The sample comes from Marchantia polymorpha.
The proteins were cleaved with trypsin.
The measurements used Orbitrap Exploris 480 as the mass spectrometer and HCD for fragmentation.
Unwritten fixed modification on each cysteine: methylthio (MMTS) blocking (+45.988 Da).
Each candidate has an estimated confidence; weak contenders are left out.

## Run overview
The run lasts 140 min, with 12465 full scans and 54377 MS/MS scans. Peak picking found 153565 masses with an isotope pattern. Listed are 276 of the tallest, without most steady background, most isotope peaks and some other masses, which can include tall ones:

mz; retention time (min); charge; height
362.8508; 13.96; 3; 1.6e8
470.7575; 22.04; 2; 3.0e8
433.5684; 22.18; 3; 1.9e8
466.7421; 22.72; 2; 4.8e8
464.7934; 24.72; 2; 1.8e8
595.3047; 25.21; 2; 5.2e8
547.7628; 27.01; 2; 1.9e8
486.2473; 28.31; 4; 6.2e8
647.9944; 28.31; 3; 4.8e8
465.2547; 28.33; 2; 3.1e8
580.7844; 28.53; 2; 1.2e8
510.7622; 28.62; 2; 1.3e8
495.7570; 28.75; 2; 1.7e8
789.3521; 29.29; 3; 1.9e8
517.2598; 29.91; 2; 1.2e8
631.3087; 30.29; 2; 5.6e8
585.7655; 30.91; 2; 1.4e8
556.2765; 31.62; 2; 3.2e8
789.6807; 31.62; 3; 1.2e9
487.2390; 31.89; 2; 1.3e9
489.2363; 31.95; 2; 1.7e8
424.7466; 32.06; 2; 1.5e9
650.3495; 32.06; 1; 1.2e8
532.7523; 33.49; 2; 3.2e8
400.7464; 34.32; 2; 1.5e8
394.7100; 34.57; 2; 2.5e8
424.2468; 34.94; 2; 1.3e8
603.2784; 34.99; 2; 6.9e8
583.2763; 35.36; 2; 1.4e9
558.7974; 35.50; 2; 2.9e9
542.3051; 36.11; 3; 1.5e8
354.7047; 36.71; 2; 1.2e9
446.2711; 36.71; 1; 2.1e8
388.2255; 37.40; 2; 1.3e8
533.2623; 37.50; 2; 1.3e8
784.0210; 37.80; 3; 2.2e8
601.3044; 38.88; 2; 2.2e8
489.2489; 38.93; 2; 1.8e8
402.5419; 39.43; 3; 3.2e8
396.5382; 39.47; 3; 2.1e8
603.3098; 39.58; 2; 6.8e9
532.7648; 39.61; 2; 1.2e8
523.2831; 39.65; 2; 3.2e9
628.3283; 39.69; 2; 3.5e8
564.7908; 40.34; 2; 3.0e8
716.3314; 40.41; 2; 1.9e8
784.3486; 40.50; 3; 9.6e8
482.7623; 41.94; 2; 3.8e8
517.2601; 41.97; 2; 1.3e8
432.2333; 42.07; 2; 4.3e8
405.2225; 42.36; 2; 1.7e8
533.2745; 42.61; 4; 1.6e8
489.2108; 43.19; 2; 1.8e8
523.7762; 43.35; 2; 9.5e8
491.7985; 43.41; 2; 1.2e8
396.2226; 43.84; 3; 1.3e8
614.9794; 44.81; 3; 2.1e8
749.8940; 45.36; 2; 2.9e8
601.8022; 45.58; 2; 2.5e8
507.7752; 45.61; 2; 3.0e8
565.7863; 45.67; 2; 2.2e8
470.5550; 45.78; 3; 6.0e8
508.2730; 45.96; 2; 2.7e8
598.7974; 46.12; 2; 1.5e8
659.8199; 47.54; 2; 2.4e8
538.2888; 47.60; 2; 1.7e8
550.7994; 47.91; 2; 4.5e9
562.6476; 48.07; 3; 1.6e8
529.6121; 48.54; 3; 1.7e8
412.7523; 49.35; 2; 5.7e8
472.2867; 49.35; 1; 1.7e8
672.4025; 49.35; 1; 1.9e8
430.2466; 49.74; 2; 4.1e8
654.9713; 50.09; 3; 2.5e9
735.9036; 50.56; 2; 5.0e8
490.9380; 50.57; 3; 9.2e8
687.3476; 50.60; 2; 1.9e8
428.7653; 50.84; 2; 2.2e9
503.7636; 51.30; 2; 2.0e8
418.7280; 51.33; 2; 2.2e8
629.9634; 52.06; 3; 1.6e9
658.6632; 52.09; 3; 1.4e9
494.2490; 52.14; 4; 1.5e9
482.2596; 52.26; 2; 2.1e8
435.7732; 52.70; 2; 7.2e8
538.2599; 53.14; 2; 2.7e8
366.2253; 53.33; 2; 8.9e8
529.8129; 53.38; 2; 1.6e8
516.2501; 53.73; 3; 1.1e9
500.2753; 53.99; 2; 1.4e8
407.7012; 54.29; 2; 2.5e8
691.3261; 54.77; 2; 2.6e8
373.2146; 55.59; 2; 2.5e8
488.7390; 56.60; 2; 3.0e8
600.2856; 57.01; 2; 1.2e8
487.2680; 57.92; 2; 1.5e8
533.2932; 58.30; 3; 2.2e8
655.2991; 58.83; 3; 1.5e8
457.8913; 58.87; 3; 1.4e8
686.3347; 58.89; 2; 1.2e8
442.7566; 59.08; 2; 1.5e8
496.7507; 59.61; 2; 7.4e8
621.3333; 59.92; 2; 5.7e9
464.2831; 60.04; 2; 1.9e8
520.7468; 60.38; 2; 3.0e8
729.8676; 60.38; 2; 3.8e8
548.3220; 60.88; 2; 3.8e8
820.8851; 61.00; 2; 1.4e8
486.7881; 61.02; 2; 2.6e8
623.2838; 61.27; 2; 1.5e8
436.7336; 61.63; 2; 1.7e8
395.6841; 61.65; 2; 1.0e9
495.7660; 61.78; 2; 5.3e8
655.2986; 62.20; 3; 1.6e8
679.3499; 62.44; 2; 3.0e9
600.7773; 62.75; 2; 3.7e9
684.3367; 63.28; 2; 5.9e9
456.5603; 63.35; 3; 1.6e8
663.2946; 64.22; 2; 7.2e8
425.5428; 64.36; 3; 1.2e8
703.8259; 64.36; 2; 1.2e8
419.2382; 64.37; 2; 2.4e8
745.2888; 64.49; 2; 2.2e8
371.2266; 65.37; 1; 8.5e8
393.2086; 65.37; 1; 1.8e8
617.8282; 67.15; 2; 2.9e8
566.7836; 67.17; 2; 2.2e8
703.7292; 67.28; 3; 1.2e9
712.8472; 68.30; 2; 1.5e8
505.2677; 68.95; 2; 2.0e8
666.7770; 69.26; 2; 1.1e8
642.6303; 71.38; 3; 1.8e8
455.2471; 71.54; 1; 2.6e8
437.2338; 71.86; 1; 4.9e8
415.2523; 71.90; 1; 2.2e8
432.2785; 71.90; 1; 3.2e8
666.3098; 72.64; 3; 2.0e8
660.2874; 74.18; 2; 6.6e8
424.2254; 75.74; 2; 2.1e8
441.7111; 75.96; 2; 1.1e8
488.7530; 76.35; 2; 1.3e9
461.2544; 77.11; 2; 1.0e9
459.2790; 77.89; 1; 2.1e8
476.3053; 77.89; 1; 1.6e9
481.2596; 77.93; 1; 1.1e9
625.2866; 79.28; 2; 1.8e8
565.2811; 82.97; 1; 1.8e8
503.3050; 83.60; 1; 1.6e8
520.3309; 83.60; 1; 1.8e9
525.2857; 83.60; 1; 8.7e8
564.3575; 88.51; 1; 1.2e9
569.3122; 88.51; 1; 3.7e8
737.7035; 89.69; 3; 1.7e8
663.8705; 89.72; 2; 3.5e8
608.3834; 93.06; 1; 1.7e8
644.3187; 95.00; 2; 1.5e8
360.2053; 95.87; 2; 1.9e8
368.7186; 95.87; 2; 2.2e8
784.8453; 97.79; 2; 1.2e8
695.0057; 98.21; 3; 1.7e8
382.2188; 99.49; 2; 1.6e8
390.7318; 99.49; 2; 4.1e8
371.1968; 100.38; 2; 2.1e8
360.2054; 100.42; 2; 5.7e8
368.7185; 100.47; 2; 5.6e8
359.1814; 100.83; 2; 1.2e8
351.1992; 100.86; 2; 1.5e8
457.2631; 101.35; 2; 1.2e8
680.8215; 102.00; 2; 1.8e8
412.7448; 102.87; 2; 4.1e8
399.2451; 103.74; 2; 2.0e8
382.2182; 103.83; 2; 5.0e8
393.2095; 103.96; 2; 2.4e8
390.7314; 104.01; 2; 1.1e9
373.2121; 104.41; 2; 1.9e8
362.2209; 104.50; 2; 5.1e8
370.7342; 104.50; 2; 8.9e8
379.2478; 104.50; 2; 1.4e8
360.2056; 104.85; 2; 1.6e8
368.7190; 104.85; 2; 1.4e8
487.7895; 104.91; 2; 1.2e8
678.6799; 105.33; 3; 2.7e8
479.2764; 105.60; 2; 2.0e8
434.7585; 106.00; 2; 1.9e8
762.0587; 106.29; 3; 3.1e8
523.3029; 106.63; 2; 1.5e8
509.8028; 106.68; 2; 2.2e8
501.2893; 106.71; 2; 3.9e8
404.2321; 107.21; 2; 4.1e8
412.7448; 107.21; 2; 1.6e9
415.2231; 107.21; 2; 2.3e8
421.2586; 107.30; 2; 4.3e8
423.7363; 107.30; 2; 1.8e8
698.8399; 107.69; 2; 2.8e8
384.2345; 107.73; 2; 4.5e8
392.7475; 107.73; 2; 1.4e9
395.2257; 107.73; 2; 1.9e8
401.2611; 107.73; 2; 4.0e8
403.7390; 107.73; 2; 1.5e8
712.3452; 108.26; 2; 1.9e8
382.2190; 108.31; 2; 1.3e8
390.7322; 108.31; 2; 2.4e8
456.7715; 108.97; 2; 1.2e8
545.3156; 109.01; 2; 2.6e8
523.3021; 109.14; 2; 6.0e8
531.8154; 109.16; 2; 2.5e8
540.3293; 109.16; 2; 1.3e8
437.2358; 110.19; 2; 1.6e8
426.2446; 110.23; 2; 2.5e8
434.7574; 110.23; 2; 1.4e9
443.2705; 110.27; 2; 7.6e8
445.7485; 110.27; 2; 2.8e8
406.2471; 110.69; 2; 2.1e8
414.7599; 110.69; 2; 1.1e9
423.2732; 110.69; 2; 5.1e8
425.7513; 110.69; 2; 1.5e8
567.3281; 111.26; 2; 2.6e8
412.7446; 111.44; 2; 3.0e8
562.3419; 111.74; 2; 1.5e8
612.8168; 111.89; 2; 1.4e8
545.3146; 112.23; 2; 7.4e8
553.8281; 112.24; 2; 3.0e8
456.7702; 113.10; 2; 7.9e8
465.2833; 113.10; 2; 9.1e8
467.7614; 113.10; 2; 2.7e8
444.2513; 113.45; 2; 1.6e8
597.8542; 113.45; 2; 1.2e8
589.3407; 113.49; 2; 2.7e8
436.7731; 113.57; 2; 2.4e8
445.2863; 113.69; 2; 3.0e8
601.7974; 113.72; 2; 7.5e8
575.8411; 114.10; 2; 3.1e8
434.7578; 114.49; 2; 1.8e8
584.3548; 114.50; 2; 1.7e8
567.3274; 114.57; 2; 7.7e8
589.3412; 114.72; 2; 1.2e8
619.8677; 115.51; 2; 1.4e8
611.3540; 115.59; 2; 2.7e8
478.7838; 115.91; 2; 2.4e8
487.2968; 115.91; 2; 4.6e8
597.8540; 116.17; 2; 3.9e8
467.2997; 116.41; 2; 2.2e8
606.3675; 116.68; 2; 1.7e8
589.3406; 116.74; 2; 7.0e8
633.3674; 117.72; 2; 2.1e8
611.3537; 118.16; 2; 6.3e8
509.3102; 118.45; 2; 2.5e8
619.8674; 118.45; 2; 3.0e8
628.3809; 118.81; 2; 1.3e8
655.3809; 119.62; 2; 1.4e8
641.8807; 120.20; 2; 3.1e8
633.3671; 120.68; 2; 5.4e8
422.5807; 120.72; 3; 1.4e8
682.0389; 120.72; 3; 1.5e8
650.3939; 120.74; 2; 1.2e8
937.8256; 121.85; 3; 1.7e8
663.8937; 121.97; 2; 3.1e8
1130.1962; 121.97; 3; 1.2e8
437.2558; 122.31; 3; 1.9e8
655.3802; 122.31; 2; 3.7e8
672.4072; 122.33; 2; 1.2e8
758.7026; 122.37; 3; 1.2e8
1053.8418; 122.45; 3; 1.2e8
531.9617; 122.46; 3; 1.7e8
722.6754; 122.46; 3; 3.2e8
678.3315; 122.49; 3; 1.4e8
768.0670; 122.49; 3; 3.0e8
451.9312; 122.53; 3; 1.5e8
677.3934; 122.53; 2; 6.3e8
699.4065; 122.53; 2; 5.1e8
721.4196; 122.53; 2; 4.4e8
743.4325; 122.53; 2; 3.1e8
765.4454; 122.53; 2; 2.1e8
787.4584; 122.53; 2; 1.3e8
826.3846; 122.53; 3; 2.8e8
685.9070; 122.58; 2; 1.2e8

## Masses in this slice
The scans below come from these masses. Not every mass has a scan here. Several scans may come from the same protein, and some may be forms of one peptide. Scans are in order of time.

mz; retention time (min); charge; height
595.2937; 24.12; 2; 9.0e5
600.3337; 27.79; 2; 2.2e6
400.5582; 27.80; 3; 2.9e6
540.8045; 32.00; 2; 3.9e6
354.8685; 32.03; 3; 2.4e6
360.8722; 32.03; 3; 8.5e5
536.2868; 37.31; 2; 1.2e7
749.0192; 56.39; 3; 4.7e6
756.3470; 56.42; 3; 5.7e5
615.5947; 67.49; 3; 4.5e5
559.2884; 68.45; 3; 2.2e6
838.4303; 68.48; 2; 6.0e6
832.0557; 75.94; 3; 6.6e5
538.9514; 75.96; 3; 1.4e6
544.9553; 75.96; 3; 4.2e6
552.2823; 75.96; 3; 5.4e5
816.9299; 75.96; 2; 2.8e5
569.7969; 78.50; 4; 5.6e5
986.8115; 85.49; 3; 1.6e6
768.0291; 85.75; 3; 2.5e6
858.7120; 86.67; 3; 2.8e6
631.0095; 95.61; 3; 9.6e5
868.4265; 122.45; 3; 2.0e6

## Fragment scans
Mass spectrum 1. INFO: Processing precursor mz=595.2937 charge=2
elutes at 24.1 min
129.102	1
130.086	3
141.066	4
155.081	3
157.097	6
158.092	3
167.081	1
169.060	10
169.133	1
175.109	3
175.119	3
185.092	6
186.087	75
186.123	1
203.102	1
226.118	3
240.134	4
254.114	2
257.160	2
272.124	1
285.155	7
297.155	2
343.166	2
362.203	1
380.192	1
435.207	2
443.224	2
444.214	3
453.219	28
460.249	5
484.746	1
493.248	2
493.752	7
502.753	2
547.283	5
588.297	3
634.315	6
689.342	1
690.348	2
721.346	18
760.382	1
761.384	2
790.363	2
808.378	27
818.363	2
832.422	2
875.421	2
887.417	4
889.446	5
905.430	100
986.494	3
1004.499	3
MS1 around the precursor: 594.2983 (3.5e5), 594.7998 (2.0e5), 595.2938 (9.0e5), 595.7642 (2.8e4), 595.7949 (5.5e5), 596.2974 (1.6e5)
Candidates, best first: {"ANVPSSSSPTSR": "99%"}
Peak identities: 157.097: int(PS-CO), 158.092: a2, 167.081: int(PS-H2O), 169.060: b2-NH3, 175.119: y1, 185.092: int(PS), 186.087: b2, 254.114: int(PSS-H2O), 257.160: a3, 272.124: int(PSS), 285.155: b3, 443.224: y4-NH3, 444.214: y9-H2O^2+, 453.219: y9^2+, 460.249: y4, 493.752: y10-H2O^2+, 502.753: y10^2+, 547.283: y5, 634.315: y6, 721.346: y7, 790.363: y8-H2O, 808.378: y8, 887.417: y9-H2O, 905.430: y9, 986.494: y10-H2O, 1004.499: y10

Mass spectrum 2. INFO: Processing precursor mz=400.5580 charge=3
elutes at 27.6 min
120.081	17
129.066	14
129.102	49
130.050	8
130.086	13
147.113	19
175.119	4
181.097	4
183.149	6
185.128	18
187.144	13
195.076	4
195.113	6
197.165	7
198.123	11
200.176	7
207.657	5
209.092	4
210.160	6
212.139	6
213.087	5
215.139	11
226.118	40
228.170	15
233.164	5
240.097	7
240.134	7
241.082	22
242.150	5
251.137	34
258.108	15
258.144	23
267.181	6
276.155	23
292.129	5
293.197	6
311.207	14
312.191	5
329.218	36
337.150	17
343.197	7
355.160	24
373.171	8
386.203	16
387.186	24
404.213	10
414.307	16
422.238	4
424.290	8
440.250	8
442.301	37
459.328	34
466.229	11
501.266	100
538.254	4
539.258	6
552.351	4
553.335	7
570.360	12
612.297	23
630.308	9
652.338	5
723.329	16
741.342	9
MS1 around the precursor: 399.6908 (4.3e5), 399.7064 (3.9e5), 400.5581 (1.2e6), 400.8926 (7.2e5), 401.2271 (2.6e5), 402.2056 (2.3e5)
Candidates, best first: {"KVTLQEPQEK": "99%"}
Peak identities: 129.102: y1-H2O, 130.086: y1-NH3, 147.113: y1, 187.144: int(TL-CO), 198.123: int(PQ-CO), 200.176: a2, 210.160: b2-H2O, 215.139: int(TL), 226.118: int(PQ), 228.170: b2, 240.097: int(QE-H2O), 242.150: int(LQ), 251.137: y4^2+, 258.108: int(QE), 258.144: y2-H2O, 276.155: y2, 311.207: b3-H2O, 312.191: b3-NH3, 329.218: b3, 337.150: int(QEP-H2O), 343.197: int(TLQ), 355.160: int(QEP), 386.203: y3-H2O, 387.186: y3-NH3, 404.213: y3, 414.307: a4, 424.290: b4-H2O, 442.301: b4, 501.266: y4, 552.351: b5-H2O, 553.335: b5-NH3, 570.360: b5, 612.297: y5-H2O, 630.308: y5, 741.342: y6-NH3

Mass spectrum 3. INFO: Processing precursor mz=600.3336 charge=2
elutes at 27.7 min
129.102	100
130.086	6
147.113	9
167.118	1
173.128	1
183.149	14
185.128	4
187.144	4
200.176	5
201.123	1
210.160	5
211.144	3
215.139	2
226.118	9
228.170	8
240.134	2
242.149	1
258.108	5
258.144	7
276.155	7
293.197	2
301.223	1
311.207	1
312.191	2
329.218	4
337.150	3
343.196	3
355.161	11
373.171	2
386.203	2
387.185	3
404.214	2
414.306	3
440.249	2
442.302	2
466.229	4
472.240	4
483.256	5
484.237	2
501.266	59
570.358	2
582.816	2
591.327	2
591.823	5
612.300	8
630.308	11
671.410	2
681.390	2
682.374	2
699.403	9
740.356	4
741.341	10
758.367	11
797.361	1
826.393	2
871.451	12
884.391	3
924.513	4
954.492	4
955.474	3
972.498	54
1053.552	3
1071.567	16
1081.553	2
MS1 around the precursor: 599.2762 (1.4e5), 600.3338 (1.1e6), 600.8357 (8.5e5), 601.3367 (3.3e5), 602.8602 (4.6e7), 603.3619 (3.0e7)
Same neutral mass as scan 2, at another charge and at about the same time. The peaks in common include that scan's b3, b4, b5, y1, y2, y3, y4 and y5.
Candidates, best first: {"KVTLQEPQEK": "99%"}
Peak identities: 129.102: y1-H2O, 130.086: y1-NH3, 147.113: y1, 173.128: int(VT-CO), 187.144: int(TL-CO), 200.176: a2, 201.123: int(VT), 210.160: b2-H2O, 211.144: b2-NH3, 215.139: int(TL), 226.118: int(PQ), 228.170: b2, 242.149: int(LQ), 258.108: int(QE), 258.144: y2-H2O, 276.155: y2, 301.223: a3, 311.207: b3-H2O, 312.191: b3-NH3, 329.218: b3, 337.150: int(QEP-H2O), 343.196: int(TLQ), 355.161: int(QEP), 386.203: y3-H2O, 387.185: y3-NH3, 404.214: y3, 414.306: a4, 442.302: b4, 472.240: int(TLQE), 483.256: y4-H2O, 484.237: y4-NH3, 501.266: y4, 570.358: b5, 591.327: prec-H2O^2+, 591.823: prec-NH3^2+, 612.300: y5-H2O, 630.308: y5, 671.410: a6, 681.390: b6-H2O, 682.374: b6-NH3, 699.403: b6, 740.356: y6-H2O, 741.341: y6-NH3, 758.367: y6, 871.451: y7, 924.513: b8, 954.492: y8-H2O, 955.474: y8-NH3, 972.498: y8, 1053.552: b9, 1071.567: y9

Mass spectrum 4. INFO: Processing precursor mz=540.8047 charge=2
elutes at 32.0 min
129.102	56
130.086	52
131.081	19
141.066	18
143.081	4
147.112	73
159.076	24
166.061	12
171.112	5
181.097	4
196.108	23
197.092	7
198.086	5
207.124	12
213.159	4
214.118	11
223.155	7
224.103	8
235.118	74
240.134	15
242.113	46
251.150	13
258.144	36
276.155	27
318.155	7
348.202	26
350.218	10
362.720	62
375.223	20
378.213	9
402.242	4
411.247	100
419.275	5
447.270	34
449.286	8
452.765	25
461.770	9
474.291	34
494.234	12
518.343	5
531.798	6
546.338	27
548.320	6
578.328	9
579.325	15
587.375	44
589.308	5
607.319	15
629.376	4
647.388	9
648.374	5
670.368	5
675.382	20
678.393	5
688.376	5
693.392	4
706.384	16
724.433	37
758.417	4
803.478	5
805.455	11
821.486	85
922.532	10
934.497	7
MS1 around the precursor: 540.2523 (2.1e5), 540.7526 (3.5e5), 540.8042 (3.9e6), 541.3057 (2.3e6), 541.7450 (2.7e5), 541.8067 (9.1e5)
Candidates, best first: {"GTTPHIVVEK": "99%"}
Peak identities: 129.102: y1-H2O, 130.086: y1-NH3, 131.081: a2, 141.066: b2-H2O, 147.112: y1, 159.076: b2, 207.124: int(PH-CO), 213.159: int(IV), 223.155: int(HI-CO), 235.118: int(PH), 242.113: b3-H2O, 251.150: int(HI), 258.144: y2-H2O, 276.155: y2, 348.202: int(PHI), 350.218: int(HIV), 362.720: y6^2+, 375.223: y3, 402.242: y7-H2O^2+, 411.247: y7^2+, 447.270: int(PHIV), 449.286: int(HIVV), 452.765: y8-H2O^2+, 461.770: y8^2+, 474.291: y4, 494.234: b5, 531.798: prec-H2O^2+, 546.338: int(PHIVV), 579.325: a6, 587.375: y5, 589.308: b6-H2O, 607.319: b6, 675.382: int(PHIVVE), 678.393: a7, 688.376: b7-H2O, 706.384: b7, 724.433: y6, 803.478: y7-H2O, 805.455: b8, 821.486: y7, 922.532: y8, 934.497: b9

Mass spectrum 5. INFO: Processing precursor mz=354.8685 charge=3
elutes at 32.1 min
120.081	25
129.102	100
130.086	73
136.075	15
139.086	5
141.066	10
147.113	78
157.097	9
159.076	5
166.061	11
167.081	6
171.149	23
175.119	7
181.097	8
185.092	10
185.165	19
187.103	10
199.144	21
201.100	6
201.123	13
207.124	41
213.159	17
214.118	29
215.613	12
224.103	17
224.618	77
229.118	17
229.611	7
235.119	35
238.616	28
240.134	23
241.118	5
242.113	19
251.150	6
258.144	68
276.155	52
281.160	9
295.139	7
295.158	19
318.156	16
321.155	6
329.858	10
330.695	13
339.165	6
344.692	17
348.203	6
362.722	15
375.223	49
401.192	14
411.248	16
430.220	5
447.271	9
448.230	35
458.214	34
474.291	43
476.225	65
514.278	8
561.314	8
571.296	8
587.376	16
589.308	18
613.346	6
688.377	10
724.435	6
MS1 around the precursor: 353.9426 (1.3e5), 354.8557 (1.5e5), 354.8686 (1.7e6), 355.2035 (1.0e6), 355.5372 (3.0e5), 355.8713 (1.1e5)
Compared with scan 4, this peptide measures about 18.01 Da lighter. The peaks in common include scan 4's y1, y2, y3, y4, y5, y6, y6^2+ and y7^2+. Shifted by that mass: scan 4's b5 to 476.225, b6 to 589.308, b7 to 688.377.
Candidates, best first: {"GTT(-h2o)PHIVVEK": "80%", "GT(-h2o)TPHIVVEK": "10%"}
The site of the modification is ambiguous.
Peak identities, assuming the first: 129.102: y1-H2O, 130.086: y1-NH3, 141.066: b2-H2O, 147.113: y1, 157.097: int(TT(-h2o)-CO), 159.076: b2, 167.081: int(TT(-h2o)-H2O), 171.149: int(VV-CO), 181.097: int(T(-h2o)P), 185.092: int(TT(-h2o)), 185.165: int(IV-CO), 199.144: int(VV), 201.123: int(VE-CO), 207.124: int(PH-CO), 213.159: int(IV), 214.118: a3, 224.103: b3-H2O, 229.118: int(VE), 229.611: b5-H2O^2+, 235.119: int(PH), 238.616: b5^2+, 242.113: b3, 251.150: int(HI), 258.144: y2-H2O, 276.155: y2, 295.158: b6^2+, 318.156: int(T(-h2o)PH), 321.155: b4-H2O, 339.165: b4, 344.692: b7^2+, 348.203: int(PHI), 362.722: y6^2+, 375.223: y3, 411.248: y7^2+, 447.271: int(PHIV), 448.230: a5, 458.214: b5-H2O, 474.291: y4, 476.225: b5, 561.314: a6, 571.296: b6-H2O, 587.376: y5, 589.308: b6, 688.377: b7, 724.435: y6

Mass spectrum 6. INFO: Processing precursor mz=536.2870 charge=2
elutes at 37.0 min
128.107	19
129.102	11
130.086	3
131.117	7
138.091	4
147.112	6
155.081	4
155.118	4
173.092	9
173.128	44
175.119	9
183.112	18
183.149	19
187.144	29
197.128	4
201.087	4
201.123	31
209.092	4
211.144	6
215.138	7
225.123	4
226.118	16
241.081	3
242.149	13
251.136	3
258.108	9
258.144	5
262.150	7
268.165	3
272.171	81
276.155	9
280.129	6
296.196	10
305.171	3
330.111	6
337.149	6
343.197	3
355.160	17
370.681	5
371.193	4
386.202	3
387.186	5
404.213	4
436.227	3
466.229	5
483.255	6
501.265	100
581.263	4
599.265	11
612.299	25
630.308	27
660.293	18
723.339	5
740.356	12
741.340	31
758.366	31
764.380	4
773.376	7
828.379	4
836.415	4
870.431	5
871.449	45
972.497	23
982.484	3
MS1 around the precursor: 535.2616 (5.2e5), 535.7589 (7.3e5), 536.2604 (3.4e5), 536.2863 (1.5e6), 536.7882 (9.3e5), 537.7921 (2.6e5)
Compared with scan 2, the neutral mass is about 128.09 Da lighter. Shared peaks include that scan's y1, y2, y3, y4, y4^2+ and y5. Shifted by that mass: scan 2's b3 to 201.123 (b2 here).
Candidates, best first: {"VTLQEPQEK": "99%"}
Peak identities: 129.102: y1-H2O, 130.086: y1-NH3, 147.112: y1, 173.128: a2, 183.112: b2-H2O, 187.144: int(TL-CO), 197.128: int(TL-H2O), 201.123: b2, 215.138: int(TL), 226.118: int(PQ), 242.149: int(LQ), 251.136: y4^2+, 258.108: int(QE), 258.144: y2-H2O, 276.155: y2, 296.196: b3-H2O, 337.149: int(QEP-H2O), 343.197: int(TLQ), 355.160: int(QEP), 370.681: y6-H2O^2+, 371.193: int(LQE), 386.202: y3-H2O, 387.186: y3-NH3, 404.213: y3, 436.227: y7^2+, 483.255: y4-H2O, 501.265: y4, 612.299: y5-H2O, 630.308: y5, 740.356: y6-H2O, 741.340: y6-NH3, 758.366: y6, 871.449: y7, 972.497: y8

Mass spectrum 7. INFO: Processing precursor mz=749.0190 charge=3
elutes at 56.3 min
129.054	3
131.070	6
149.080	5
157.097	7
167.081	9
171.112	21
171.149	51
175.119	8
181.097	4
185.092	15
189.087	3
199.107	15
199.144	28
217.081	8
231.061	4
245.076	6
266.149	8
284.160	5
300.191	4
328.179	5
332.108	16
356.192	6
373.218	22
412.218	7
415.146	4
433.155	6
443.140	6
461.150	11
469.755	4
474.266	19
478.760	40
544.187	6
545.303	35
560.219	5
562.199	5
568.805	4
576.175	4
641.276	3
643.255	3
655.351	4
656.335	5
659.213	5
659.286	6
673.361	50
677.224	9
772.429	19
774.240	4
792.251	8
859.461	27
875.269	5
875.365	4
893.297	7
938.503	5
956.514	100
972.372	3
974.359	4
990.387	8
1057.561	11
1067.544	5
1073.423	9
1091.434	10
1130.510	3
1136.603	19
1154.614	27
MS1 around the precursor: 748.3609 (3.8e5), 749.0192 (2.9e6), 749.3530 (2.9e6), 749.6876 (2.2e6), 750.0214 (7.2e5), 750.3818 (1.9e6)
Candidates, best first: {"VVTDDETDDTPTPSVQATPTR": "99%"}
Peak identities: 157.097: int(PS-CO), 167.081: int(PS-H2O), 171.112: int(TP-CO), 171.149: a2, 175.119: y1, 181.097: int(TP-H2O), 185.092: int(PS), 189.087: int(TD-CO), 199.107: int(TP), 199.144: b2, 217.081: int(TD), 231.061: int(DD), 245.076: int(DE), 266.149: int(PSV-H2O), 284.160: int(PSV), 300.191: b3, 328.179: y6-H2O^2+, 332.108: int(TDD), 356.192: y3-NH3, 373.218: y3, 412.218: int(PSVQ), 433.155: int(TDDT), 461.150: int(TDDE), 469.755: y9-H2O^2+, 474.266: y4, 478.760: y9^2+, 545.303: y5, 568.805: y11-H2O^2+, 641.276: b6-H2O, 655.351: y6-H2O, 656.335: y6-NH3, 659.286: b6, 673.361: y6, 772.429: y7, 859.461: y8, 875.365: b8, 938.503: y9-H2O, 956.514: y9, 972.372: b9-H2O, 990.387: b9, 1057.561: y10, 1073.423: b10-H2O, 1091.434: b10, 1136.603: y11-H2O, 1154.614: y11

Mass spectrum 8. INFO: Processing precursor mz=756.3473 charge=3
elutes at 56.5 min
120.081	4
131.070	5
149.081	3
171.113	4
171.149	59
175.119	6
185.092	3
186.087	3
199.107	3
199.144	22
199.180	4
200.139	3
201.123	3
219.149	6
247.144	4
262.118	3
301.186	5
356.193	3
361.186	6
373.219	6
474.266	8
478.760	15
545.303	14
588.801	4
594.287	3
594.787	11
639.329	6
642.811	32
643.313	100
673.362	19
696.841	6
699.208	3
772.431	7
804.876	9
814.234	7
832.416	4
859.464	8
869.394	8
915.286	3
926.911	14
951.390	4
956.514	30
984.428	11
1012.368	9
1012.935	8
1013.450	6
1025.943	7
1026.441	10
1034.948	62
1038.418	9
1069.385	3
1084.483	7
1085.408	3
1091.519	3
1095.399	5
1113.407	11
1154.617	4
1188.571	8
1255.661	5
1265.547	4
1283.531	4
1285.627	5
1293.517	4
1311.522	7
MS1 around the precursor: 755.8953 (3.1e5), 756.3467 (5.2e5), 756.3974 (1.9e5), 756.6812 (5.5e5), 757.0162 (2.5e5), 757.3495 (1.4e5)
Compared with scan 7, the neutral mass is about 21.98 Da heavier. Recurring here: scan 7's y4, y5, y6, y7, y8, y9, y9^2+ and y11. Moved by the same mass: that scan's b9 to 1012.368.
Candidates, best first: {"VVTDDETDDTPTPSVQATPTR and a sodium ion in place of a proton (+21.982 Da), position not fixed by the fragments": "90%"}
Peak identities: 171.113: int(TP-CO), 171.149: a2, 175.119: y1, 185.092: int(PS), 199.107: int(TP), 199.144: b2, 201.123: int(VT), 356.193: y3-NH3, 373.219: y3, 474.266: y4, 478.760: y9^2+, 545.303: y5, 673.362: y6, 772.431: y7, 804.876: y15^2+, 859.464: y8, 869.394: y16^2+, 926.911: y17^2+, 956.514: y9, 984.428: y18^2+, 1012.368: b9, 1025.943: y19-H2O^2+, 1026.441: y19-NH3^2+, 1034.948: y19^2+, 1084.483: y20^2+, 1095.399: b10-H2O, 1154.617: y11, 1255.661: y12, 1283.531: a12, 1293.517: b12-H2O, 1311.522: b12

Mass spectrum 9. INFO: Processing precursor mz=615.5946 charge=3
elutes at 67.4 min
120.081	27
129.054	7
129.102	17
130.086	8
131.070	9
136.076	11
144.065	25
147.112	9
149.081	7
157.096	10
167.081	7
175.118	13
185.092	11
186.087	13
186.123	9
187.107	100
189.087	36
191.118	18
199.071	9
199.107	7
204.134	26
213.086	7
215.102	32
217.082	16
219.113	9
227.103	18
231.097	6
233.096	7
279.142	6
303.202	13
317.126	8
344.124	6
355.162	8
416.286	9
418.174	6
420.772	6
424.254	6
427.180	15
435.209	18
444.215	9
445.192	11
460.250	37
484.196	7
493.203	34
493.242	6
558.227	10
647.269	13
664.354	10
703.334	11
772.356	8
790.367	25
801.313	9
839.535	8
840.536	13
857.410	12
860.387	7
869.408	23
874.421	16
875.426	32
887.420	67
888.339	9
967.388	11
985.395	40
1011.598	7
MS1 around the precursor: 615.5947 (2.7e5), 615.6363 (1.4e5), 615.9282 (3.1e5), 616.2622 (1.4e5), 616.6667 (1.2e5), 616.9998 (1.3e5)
Candidates, best first: {"DVETMANVPSSSS(ph)PTSR": "80%", "DVETMANVPSSS(ph)SPTSR": "10%", "DVETMANVPSS(ph)SSPTSR": "10%"}
The site of the modification is ambiguous.
Peak identities, assuming the first: 157.096: int(PS-CO), 167.081: int(PS-H2O), 175.118: y1, 185.092: int(PS), 186.087: int(AN), 187.107: a2, 189.087: int(TS), 199.107: int(PT), 213.086: int(ET-H2O), 215.102: b2, 231.097: int(ET), 233.096: int(TM), 317.126: int(MAN), 418.174: int(TMAN), 427.180: b4-H2O, 444.215: y9-H3PO4^2+, 445.192: b4, 460.250: y4, 484.196: y9-H2O^2+, 493.203: y9^2+, 558.227: b5-H2O, 647.269: b6, 703.334: y7-H3PO4, 790.367: y8-H3PO4, 801.313: y7, 860.387: b8, 887.420: y9-H3PO4, 888.339: y8, 967.388: y9-H2O, 985.395: y9

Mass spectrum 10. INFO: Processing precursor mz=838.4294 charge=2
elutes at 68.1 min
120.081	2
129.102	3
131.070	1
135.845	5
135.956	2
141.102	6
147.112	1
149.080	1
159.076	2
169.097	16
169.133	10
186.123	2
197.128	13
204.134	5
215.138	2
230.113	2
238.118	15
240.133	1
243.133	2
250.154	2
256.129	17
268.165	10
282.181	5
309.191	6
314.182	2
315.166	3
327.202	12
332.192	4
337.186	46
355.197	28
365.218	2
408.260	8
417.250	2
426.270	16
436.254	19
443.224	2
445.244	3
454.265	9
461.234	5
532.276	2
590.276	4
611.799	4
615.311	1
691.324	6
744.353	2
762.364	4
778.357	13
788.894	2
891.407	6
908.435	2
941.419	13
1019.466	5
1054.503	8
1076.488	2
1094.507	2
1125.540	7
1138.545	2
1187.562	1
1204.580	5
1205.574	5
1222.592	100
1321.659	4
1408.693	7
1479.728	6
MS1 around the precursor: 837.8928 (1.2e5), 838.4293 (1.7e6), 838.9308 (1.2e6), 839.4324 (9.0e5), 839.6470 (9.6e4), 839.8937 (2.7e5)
Candidates, best first: {"VPASVPALYSTEEQGK": "99%"}
Peak identities: 129.102: y1-H2O, 141.102: int(PA-CO), 147.112: y1, 159.076: int(AS), 169.097: int(PA), 169.133: a2, 186.123: y2-H2O, 197.128: b2, 204.134: y2, 238.118: int(PAS-H2O), 250.154: b3-H2O, 256.129: int(PAS), 268.165: b3, 282.181: int(PAL), 314.182: y3-H2O, 315.166: y3-NH3, 327.202: a4, 332.192: y3, 337.186: b4-H2O, 355.197: b4, 426.270: a5, 436.254: b5-H2O, 443.224: y4-H2O, 445.244: int(PALY), 454.265: b5, 461.234: y4, 532.276: int(PALYS), 590.276: y5, 611.799: y11^2+, 691.324: y6, 778.357: y7, 788.894: y15^2+, 941.419: y8, 1054.503: y9, 1125.540: y10, 1204.580: y11-H2O, 1205.574: y11-NH3, 1222.592: y11, 1321.659: y12, 1408.693: y13, 1479.728: y14

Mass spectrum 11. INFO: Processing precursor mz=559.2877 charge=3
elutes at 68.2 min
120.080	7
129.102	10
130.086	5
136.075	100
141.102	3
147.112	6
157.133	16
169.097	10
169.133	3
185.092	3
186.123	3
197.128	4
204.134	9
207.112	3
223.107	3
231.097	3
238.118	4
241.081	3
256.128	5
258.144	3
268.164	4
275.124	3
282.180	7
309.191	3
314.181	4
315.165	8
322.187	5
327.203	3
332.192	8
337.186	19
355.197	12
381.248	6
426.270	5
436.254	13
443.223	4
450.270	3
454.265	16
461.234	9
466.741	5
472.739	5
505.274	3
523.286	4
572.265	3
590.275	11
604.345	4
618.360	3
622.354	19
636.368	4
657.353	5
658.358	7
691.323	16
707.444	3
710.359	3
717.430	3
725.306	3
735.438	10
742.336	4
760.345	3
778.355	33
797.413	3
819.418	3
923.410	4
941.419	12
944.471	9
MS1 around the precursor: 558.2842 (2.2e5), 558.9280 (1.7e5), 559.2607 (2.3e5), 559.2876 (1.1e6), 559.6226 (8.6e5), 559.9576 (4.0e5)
Same neutral mass as scan 10, at another charge and at about the same time. The peaks in common include scan 10's y1, y2, y3, y4, y5, y6, y7 and y8.
Candidates, best first: {"VPASVPALYSTEEQGK": "99%"}
Peak identities: 129.102: y1-H2O, 130.086: y1-NH3, 136.075: immonium Y, 141.102: int(PA-CO), 147.112: y1, 169.097: int(PA), 169.133: a2, 186.123: y2-H2O, 197.128: b2, 204.134: y2, 231.097: int(TE), 238.118: int(PAS-H2O), 256.128: int(PAS), 258.144: int(ASV), 268.164: b3, 282.180: int(PAL), 314.181: y3-H2O, 315.165: y3-NH3, 327.203: a4, 332.192: y3, 337.186: b4-H2O, 355.197: b4, 381.248: int(VPAL), 426.270: a5, 436.254: b5-H2O, 443.223: y4-H2O, 454.265: b5, 461.234: y4, 523.286: int(PASVPA), 572.265: y5-H2O, 590.275: y5, 604.345: b7-H2O, 622.354: b7, 691.323: y6, 707.444: a8, 717.430: b8-H2O, 735.438: b8, 760.345: y7-H2O, 778.355: y7, 923.410: y8-H2O, 941.419: y8

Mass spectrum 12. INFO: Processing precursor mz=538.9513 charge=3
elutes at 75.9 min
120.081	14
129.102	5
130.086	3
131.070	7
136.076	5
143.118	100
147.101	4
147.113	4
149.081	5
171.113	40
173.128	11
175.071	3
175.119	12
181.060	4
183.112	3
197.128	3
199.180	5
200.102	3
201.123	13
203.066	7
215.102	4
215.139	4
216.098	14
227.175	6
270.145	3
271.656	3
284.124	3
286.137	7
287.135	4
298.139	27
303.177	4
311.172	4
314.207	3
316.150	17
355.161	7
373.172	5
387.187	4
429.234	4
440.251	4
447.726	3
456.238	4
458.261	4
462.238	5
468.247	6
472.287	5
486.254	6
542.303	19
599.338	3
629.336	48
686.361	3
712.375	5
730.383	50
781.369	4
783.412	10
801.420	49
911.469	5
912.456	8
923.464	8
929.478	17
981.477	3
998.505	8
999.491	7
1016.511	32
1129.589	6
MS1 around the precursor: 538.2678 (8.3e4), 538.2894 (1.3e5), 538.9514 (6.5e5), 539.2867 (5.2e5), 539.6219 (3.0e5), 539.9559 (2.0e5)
Candidates, best first: {"AVDSLLSQATSGT(-h2o)VQR": "85%"}
Peak identities: 143.118: a2, 171.113: b2, 173.128: int(SL-CO), 175.071: int(DS-CO), 175.119: y1, 183.112: int(T(-h2o)V), 199.180: int(LL-CO), 200.102: int(QA), 201.123: int(SL), 203.066: int(DS), 215.102: int(VD), 216.098: int(SQ), 227.175: int(LL), 271.656: y5^2+, 286.137: b3, 287.135: int(SQA), 298.139: int(DSL-H2O), 303.177: y2, 311.172: int(T(-h2o)VQ), 314.207: int(SLL), 316.150: int(DSL), 355.161: b4-H2O, 373.172: b4, 429.234: int(DSLL), 456.238: y9-H2O^2+, 458.261: a5, 468.247: b5-H2O, 486.254: b5, 542.303: y5, 599.338: b6, 629.336: y6, 712.375: y7-H2O, 730.383: y7, 783.412: y8-H2O, 801.420: y8, 911.469: y9-H2O, 912.456: y9-NH3, 929.478: y9, 998.505: y10-H2O, 999.491: y10-NH3, 1016.511: y10, 1129.589: y11

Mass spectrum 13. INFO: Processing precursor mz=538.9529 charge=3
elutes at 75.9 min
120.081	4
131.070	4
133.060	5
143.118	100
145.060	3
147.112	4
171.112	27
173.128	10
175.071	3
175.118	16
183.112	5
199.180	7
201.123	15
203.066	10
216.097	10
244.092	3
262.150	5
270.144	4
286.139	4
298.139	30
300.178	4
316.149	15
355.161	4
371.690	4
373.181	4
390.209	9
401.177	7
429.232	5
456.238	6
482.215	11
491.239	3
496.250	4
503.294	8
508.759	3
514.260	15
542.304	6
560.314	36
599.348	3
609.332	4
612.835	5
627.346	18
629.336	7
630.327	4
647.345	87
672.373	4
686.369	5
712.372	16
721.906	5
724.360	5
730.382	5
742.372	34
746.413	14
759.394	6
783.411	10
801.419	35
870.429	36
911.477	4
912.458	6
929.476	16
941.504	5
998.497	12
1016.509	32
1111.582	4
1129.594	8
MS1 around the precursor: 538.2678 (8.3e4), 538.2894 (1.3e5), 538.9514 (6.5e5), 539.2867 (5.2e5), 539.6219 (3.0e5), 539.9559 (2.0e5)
The same precursor as scan 12 and at about the same time. A modification may sit on another residue here, which would move the fragments between the two sites. Shared peaks include that scan's b2, b3, y1, y7, y8, y9, y10 and y11.
Candidates, best first: {"AVDSLLSQAT(-h2o)SGTVQR": "90%"}
Peak identities: 143.118: a2, 145.060: int(SG), 171.112: b2, 173.128: int(SL-CO), 175.071: int(DS-CO), 175.118: y1, 183.112: int(SL-H2O), 201.123: int(SL), 203.066: int(DS), 216.097: int(SQ), 286.139: b3, 298.139: int(DSL-H2O), 316.149: int(DSL), 355.161: b4-H2O, 429.232: int(DSLL), 456.238: y9-H2O^2+, 503.294: y4, 508.759: y10^2+, 542.304: y5-H2O, 560.314: y5, 612.835: y12-H2O^2+, 629.336: y6-H2O, 647.345: y6, 686.369: b7, 712.372: y7-H2O, 730.382: y7, 783.411: y8-H2O, 801.419: y8, 912.458: y9-NH3, 929.476: y9, 998.497: y10-H2O, 1016.509: y10, 1111.582: y11-H2O, 1129.594: y11

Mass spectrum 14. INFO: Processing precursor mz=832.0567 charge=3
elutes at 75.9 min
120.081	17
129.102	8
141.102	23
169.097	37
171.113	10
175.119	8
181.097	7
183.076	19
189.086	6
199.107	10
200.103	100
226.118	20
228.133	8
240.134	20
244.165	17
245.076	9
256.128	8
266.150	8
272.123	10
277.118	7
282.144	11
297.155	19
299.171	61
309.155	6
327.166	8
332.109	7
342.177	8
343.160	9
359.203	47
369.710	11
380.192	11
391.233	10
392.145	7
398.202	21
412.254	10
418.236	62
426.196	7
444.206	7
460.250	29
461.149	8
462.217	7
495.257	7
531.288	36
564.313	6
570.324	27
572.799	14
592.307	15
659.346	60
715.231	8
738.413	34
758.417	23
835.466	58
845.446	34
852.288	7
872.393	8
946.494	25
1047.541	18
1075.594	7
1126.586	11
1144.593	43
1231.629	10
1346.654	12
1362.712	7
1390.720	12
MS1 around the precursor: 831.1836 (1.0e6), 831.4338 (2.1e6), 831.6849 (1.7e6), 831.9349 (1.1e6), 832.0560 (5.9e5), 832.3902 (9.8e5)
Candidates, best first: {"AQVISEDEFEDSPTTSVQATPSR": "99%"}
Peak identities: 120.081: immonium F, 171.113: int(PT-CO), 175.119: y1, 181.097: int(PT-H2O), 183.076: b2-NH3, 189.086: int(TS), 199.107: int(PT), 200.103: b2, 228.133: int(QV), 245.076: int(ED), 266.150: y5^2+, 277.118: int(EF), 282.144: b3-NH3, 299.171: b3, 332.109: int(SED), 342.177: y3-NH3, 359.203: y3, 392.145: int(DEF), 398.202: int(QATP), 412.254: b4, 460.250: y4, 461.149: int(SEDE), 531.288: y5, 572.799: y11^2+, 659.346: y6, 758.417: y7, 845.446: y8, 872.393: b8, 946.494: y9, 1047.541: y10, 1126.586: y11-H2O, 1144.593: y11, 1231.629: y12, 1346.654: y13

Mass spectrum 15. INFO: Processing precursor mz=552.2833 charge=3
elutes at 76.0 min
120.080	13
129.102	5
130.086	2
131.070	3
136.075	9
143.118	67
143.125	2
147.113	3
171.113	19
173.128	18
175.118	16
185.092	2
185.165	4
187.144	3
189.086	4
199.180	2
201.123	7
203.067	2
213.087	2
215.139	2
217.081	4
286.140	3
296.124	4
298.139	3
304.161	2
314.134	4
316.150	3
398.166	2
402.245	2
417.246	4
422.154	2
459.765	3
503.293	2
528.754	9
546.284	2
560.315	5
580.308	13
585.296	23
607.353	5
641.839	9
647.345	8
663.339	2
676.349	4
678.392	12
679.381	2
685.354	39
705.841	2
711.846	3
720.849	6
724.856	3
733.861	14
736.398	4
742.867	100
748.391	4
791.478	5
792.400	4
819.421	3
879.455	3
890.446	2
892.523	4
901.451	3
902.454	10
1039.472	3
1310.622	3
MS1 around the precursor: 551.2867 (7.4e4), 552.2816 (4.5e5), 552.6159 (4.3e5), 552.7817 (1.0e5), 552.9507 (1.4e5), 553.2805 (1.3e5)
Candidates, best first: unknown

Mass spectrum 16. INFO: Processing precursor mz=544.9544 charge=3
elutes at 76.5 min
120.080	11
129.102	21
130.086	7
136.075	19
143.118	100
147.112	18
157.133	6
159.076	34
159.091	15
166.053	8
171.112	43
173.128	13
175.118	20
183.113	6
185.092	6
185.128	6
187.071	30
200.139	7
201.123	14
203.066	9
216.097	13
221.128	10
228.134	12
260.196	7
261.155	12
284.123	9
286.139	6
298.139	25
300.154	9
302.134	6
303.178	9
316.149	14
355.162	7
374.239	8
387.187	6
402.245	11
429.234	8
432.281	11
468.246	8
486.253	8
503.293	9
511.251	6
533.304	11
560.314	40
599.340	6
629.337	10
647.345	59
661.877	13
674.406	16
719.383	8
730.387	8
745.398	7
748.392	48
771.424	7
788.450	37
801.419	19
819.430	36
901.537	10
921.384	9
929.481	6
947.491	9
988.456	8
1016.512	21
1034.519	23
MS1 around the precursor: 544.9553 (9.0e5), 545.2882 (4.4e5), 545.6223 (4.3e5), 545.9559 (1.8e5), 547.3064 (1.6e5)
Compared with scan 13, the neutral mass is about 18.00 Da heavier. The peaks in common include scan 13's b2, b3, y1, y4, y5 and y6. Shifted by that mass: scan 13's y7 to 748.392, y8 to 819.430, y9 to 947.491, y10 to 1034.519.
Candidates, best first: {"AVDSLLSQATSGTVQR": "99%"}
Peak identities: 143.118: a2, 159.076: int(GT), 171.112: b2, 173.128: int(SL-CO), 175.118: y1, 183.113: int(SL-H2O), 200.139: int(VQ-CO), 201.123: int(SL), 203.066: int(DS), 216.097: int(SQ), 228.134: int(VQ), 284.123: int(VDS-H2O), 286.139: b3, 298.139: int(DSL-H2O), 302.134: int(VDS), 303.178: y2, 316.149: int(DSL), 355.162: b4-H2O, 402.245: y3, 429.234: int(DSLL), 468.246: b5-H2O, 486.253: b5, 503.293: y4, 560.314: y5, 599.340: b6, 629.337: y6-H2O, 647.345: y6, 730.387: y7-H2O, 748.392: y7, 801.419: y8-H2O, 819.430: y8, 929.481: y9-H2O, 947.491: y9, 1016.512: y10-H2O, 1034.519: y10

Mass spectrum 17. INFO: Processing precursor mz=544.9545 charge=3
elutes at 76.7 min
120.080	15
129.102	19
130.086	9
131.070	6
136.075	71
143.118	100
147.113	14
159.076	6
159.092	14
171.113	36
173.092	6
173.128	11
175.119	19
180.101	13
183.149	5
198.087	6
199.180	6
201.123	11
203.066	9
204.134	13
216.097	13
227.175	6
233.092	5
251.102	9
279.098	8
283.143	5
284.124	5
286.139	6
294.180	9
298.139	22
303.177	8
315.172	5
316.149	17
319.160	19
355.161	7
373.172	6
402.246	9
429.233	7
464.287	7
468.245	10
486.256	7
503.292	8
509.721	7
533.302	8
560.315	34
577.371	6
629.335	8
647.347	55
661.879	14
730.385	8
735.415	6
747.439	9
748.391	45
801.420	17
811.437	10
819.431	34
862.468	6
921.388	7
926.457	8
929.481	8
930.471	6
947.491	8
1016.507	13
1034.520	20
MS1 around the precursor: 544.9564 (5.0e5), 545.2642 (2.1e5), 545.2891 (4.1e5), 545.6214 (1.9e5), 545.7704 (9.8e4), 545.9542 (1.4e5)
Same precursor as scan 16 and at about the same time. The peaks in common include scan 16's y3, y4, y5, y6, y7, y8, y9 and y10.
Candidates, best first: {"AVDSLLSQATSGTVQR": "99%"}
Peak identities: 143.118: a2, 159.076: int(GT), 171.113: b2, 173.092: int(AT), 173.128: int(SL-CO), 175.119: y1, 198.087: int(SQ-H2O), 199.180: int(LL-CO), 201.123: int(SL), 203.066: int(DS), 216.097: int(SQ), 227.175: int(LL), 286.139: b3, 298.139: int(DSL-H2O), 303.177: y2, 315.172: y6-H2O^2+, 316.149: int(DSL), 355.161: b4-H2O, 373.172: b4, 402.246: y3, 429.233: int(DSLL), 468.245: b5-H2O, 486.256: b5, 503.292: y4, 560.315: y5, 629.335: y6-H2O, 647.347: y6, 730.385: y7-H2O, 748.391: y7, 801.420: y8-H2O, 819.431: y8, 929.481: y9-H2O, 930.471: y9-NH3, 947.491: y9, 1016.507: y10-H2O, 1034.520: y10

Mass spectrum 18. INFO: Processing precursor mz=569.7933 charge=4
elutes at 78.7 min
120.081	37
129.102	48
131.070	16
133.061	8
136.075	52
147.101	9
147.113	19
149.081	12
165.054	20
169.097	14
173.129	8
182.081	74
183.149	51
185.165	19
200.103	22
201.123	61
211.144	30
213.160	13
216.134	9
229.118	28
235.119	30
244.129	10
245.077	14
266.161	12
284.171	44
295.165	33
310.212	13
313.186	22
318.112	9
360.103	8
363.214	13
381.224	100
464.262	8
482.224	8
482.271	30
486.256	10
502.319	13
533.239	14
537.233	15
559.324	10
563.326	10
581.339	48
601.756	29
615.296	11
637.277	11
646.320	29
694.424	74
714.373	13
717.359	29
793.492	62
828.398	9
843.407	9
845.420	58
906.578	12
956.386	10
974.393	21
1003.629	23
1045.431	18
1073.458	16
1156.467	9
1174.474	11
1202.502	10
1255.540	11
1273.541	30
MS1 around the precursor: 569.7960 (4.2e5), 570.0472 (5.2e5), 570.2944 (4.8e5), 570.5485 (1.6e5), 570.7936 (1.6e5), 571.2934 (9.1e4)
Candidates, best first: {"VEDKLEEDDEAPIVLVTPHK": "99%"}
Peak identities: 129.102: y1-H2O, 147.113: y1, 169.097: int(AP), 183.149: int(PI-CO), 185.165: int(IV-CO), 201.123: a2, 211.144: int(PI), 213.160: int(IV), 216.134: int(DK-CO), 229.118: b2, 235.119: int(PH), 244.129: int(DK), 245.077: int(ED), 266.161: y2-H2O, 284.171: y2, 310.212: int(PIV), 360.103: int(EDD), 363.214: y3-H2O, 381.224: y3, 464.262: y4-H2O, 482.271: y4, 486.256: int(EDKL), 502.319: y9^2+, 537.233: b9^2+, 563.326: y5-H2O, 581.339: y5, 601.756: b10^2+, 637.277: b11^2+, 694.424: y6, 793.492: y7, 843.407: b7, 906.578: y8, 1003.629: y9, 1073.458: b9, 1202.502: b10, 1255.540: b11-H2O, 1273.541: b11

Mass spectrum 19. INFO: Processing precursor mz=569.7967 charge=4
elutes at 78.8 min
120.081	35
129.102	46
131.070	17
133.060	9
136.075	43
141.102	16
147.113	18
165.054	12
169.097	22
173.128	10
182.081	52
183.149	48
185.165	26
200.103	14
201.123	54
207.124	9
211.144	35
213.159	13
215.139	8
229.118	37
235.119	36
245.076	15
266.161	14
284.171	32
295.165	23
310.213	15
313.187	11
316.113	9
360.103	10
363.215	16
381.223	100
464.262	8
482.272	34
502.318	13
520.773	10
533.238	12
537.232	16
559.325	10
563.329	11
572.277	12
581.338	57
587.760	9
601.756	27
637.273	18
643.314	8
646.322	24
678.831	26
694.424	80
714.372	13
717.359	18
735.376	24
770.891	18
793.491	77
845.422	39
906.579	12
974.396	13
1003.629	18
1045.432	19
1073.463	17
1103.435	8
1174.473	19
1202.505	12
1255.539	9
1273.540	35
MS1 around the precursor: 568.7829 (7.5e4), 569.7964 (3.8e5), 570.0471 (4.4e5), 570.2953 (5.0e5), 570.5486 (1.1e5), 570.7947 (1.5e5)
The same precursor as scan 18 and at about the same time. Recurring here: that scan's y3, y4, y5, y6, y7, y8, y9 and y9^2+.
Candidates, best first: {"VEDKLEEDDEAPIVLVTPHK": "99%"}
Peak identities: 129.102: y1-H2O, 141.102: int(AP-CO), 147.113: y1, 169.097: int(AP), 183.149: int(PI-CO), 185.165: int(IV-CO), 201.123: a2, 207.124: int(PH-CO), 211.144: int(PI), 213.159: int(IV), 229.118: b2, 235.119: int(PH), 245.076: int(ED), 266.161: y2-H2O, 284.171: y2, 310.213: int(PIV), 316.113: int(DEA), 360.103: int(EDD), 363.215: y3-H2O, 381.223: y3, 464.262: y4-H2O, 482.272: y4, 502.318: y9^2+, 537.232: b9^2+, 563.329: y5-H2O, 581.338: y5, 601.756: b10^2+, 637.273: b11^2+, 694.424: y6, 714.372: b6, 793.491: y7, 906.579: y8, 1003.629: y9, 1073.463: b9, 1202.505: b10, 1255.539: b11-H2O, 1273.540: b11

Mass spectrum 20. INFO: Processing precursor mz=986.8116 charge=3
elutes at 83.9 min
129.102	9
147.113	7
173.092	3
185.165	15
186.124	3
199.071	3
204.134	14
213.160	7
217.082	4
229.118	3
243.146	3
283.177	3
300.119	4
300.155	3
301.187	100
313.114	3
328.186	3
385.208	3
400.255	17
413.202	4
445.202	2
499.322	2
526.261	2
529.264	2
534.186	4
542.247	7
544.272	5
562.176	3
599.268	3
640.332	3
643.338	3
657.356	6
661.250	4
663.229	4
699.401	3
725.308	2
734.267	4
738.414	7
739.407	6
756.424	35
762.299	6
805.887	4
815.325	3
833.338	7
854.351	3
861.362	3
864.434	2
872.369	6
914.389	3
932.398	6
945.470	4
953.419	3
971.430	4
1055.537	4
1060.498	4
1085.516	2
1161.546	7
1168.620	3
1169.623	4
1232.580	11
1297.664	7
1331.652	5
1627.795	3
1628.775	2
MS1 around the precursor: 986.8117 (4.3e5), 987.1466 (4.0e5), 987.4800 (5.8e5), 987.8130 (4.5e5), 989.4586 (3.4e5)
Candidates, best first: {"LVDSNKVPSDLEGGSEVATDMDAEVVPGK": "99%"}
Peak identities: 129.102: y1-H2O, 147.113: y1, 173.092: int(AT), 185.165: a2, 186.124: y2-H2O, 199.071: int(SE-H2O), 204.134: y2, 213.160: b2, 217.082: int(SE), 229.118: int(DL), 243.146: int(NK), 283.177: y3-H2O, 300.119: int(PSD), 300.155: int(LEG), 301.187: y3, 328.186: b3, 400.255: y4, 413.202: int(PSDL), 445.202: int(DSNK), 499.322: y5, 529.264: b5, 542.247: int(PSDLE), 599.268: int(PSDLEG), 640.332: b6-NH3, 657.356: b6, 699.401: y7, 738.414: b7-H2O, 756.424: b7, 805.887: b16-NH3^2+, 945.470: y9, 1055.537: b10, 1060.498: y10, 1161.546: y11, 1168.620: b11, 1169.623: b11 M+1, 1232.580: y12, 1297.664: b12, 1331.652: y13

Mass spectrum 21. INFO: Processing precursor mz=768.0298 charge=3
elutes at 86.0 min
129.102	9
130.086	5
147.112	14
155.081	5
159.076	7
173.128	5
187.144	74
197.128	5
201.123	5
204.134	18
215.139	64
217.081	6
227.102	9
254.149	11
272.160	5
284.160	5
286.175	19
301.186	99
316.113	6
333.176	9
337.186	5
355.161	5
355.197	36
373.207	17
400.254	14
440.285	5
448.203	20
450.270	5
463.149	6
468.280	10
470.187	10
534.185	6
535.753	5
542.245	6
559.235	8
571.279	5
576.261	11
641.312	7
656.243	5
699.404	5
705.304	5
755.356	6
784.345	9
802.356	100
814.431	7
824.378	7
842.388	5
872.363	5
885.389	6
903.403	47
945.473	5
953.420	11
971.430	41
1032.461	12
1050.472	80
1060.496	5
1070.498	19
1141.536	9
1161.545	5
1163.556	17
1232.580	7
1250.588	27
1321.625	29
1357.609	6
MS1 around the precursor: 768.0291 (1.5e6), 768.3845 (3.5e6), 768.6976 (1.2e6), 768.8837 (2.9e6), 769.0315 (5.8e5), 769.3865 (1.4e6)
Relative to scan 20, the neutral mass is about 656.35 Da lighter. The peaks in common include scan 20's y2, y3, y4, y7, y9, y10, y11 and y12. Shifted by that mass: scan 20's b12 to 641.312 (b6 here).
Candidates, best first: {"VPSDLEGGSEVATDMDAEVVPGK": "95%"}
Peak identities: 129.102: y1-H2O, 130.086: y1-NH3, 147.112: y1, 197.128: b2, 204.134: y2, 254.149: int(VPG), 272.160: int(VAT), 284.160: b3, 301.186: y3, 316.113: int(DAE), 400.254: y4, 463.149: int(TDMD), 542.245: int(PSDLE), 641.312: b6, 699.404: y7, 755.356: b8, 814.431: y8, 824.378: b9-H2O, 842.388: b9, 945.473: y9, 953.420: b10-H2O, 971.430: b10, 1060.496: y10, 1070.498: b11, 1141.536: b12, 1161.545: y11, 1232.580: y12, 1357.609: b14

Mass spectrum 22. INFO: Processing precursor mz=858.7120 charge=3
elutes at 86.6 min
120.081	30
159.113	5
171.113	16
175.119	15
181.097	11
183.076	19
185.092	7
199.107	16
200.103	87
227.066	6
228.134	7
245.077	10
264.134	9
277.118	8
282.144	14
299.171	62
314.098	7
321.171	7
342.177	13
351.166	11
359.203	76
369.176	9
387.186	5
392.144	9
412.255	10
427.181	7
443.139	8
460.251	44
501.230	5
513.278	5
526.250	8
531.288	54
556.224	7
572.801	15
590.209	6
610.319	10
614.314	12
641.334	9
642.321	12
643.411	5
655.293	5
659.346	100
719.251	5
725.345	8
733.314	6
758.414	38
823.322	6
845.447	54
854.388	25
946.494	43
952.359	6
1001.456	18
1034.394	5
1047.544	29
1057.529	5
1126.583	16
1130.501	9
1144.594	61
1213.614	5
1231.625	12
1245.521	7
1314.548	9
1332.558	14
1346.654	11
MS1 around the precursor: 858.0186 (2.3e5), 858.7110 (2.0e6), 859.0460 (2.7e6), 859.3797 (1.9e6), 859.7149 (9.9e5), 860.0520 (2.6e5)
Relative to scan 14, this peptide measures about 79.97 Da heavier. The peaks in common include scan 14's y7, y8, y9, y10, y11, y11^2+, y12 and y13. Moved by the same mass: scan 14's b8 to 952.359.
Candidates, best first: {"AQVIS(ph)EDEFEDSPTTSVQATPSR": "95%"}
Peak identities: 120.081: immonium F, 171.113: int(PT-CO), 175.119: y1, 181.097: int(PT-H2O), 183.076: b2-NH3, 185.092: int(SP), 199.107: int(PT), 200.103: b2, 227.066: int(ED-H2O), 228.134: int(QV), 245.077: int(ED), 277.118: int(EF), 282.144: b3-NH3, 299.171: b3, 321.171: y6-H2O^2+, 342.177: y3-NH3, 359.203: y3, 387.186: int(SPTT), 392.144: int(DEF), 412.255: b4, 460.251: y4, 513.278: y5-H2O, 531.288: y5, 572.801: y11^2+, 610.319: b6-H3PO4, 614.314: int(PTTSVQ), 641.334: y6-H2O, 642.321: y6-NH3, 659.346: y6, 725.345: b7-H3PO4, 758.414: y7, 823.322: b7, 845.447: y8, 854.388: b8-H3PO4, 946.494: y9, 952.359: b8, 1001.456: b9-H3PO4, 1047.544: y10, 1126.583: y11-H2O, 1130.501: b10-H3PO4, 1144.594: y11, 1213.614: y12-H2O, 1231.625: y12, 1245.521: b11-H3PO4, 1332.558: b12-H3PO4, 1346.654: y13

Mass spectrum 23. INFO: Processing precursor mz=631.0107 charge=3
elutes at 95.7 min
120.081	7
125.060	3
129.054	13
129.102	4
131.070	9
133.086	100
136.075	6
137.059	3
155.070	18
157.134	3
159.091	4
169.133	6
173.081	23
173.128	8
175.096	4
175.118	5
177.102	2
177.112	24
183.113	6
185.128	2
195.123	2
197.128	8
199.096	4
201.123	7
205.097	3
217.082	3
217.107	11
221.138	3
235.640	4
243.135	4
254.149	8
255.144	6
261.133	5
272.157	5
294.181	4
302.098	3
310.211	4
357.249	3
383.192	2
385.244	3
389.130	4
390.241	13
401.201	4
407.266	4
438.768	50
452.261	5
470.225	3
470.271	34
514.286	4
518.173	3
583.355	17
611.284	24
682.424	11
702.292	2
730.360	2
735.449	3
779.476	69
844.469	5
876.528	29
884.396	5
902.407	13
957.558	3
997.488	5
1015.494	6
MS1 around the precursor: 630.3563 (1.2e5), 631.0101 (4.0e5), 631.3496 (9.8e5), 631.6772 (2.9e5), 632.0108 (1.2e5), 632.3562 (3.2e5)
Candidates, best first: {"LSALESEGDLPPVLPTPR": "99%"}
Peak identities: 157.134: int(AL-CO), 169.133: int(PV-CO), 173.128: a2, 175.118: y1, 183.113: b2-H2O, 185.128: int(AL), 197.128: int(PV), 201.123: b2, 217.082: int(ES), 235.640: y4^2+, 243.135: int(LE), 254.149: b3-H2O, 255.144: y2-NH3, 272.157: b3, 294.181: int(PPV), 302.098: int(EGD), 310.211: int(PVL), 357.249: a4, 383.192: int(GDLP), 385.244: b4, 389.130: int(SEGD), 390.241: y7^2+, 401.201: int(SALE), 407.266: int(LPPV), 438.768: y8^2+, 452.261: y4-H2O, 470.271: y4, 514.286: b5, 583.355: y5, 682.424: y6, 730.360: b7, 779.476: y7, 876.528: y8, 884.396: b9-H2O, 902.407: b9, 997.488: b10-H2O, 1015.494: b10

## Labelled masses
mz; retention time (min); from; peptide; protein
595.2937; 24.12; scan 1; ANVPSSSSPTSR; Uncharacterized protein (A0A176VWK6)
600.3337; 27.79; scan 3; KVTLQEPQEK; Uncharacterized protein (A0A176VWK6)
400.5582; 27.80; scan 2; KVTLQEPQEK; Uncharacterized protein (A0A176VWK6)
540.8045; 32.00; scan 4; GTTPHIVVEK; Uncharacterized protein (A0A176VWK6)
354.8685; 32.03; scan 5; GTT(-h2o)PHIVVEK (site uncertain); Uncharacterized protein (A0A176VWK6)
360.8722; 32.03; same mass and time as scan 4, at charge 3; GTTPHIVVEK; Uncharacterized protein (A0A176VWK6)
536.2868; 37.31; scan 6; VTLQEPQEK; Uncharacterized protein (A0A176VWK6)
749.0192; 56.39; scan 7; VVTDDETDDTPTPSVQATPTR; Uncharacterized protein (A0A176VWK6)
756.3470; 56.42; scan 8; VVTDDETDDTPTPSVQATPTR and a sodium ion in place of a proton (+21.982 Da), position not fixed by the fragments; Uncharacterized protein (A0A176VWK6)
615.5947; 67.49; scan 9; DVETMANVPSSSS(ph)PTSR (site uncertain); Uncharacterized protein (A0A176VWK6)
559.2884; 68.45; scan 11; VPASVPALYSTEEQGK; Uncharacterized protein (A0A176VWK6)
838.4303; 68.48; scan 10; VPASVPALYSTEEQGK; Uncharacterized protein (A0A176VWK6)
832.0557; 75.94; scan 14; AQVISEDEFEDSPTTSVQATPSR; Uncharacterized protein (A0A176VWK6)
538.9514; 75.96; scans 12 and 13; AVDSLLSQAT(-h2o)SGTVQR; Uncharacterized protein (A0A176VWK6)
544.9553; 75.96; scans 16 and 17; AVDSLLSQATSGTVQR; Uncharacterized protein (A0A176VWK6)
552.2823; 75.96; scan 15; unlabelled; -
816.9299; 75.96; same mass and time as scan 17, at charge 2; AVDSLLSQATSGTVQR; Uncharacterized protein (A0A176VWK6)
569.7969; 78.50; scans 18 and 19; VEDKLEEDDEAPIVLVTPHK; Uncharacterized protein (A0A176VWK6)
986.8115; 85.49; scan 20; LVDSNKVPSDLEGGSEVATDMDAEVVPGK; Uncharacterized protein (A0A176VWK6)
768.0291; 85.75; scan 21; VPSDLEGGSEVATDMDAEVVPGK; Uncharacterized protein (A0A176VWK6)
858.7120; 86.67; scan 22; AQVIS(ph)EDEFEDSPTTSVQATPSR; Uncharacterized protein (A0A176VWK6)
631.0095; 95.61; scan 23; LSALESEGDLPPVLPTPR; Uncharacterized protein (A0A176VWK6)
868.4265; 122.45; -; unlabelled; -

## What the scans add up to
- Scans 1, 2, 3, 4, 5, 6, 7, 8, 9, 10, 11, 12, 13, 14, 16, 17, 18, 19, 20, 21, 22 and 23: 13 peptides of Uncharacterized protein (AXG93_1823s1020, A0A176VWK6). These scans cover residues 1442-1470, 1480-1495, 1520-1536, 1548-1565, 1571-1600, 1608-1617, 1624-1639, 1668-1690 and 1700-1720 of its 1905 residues.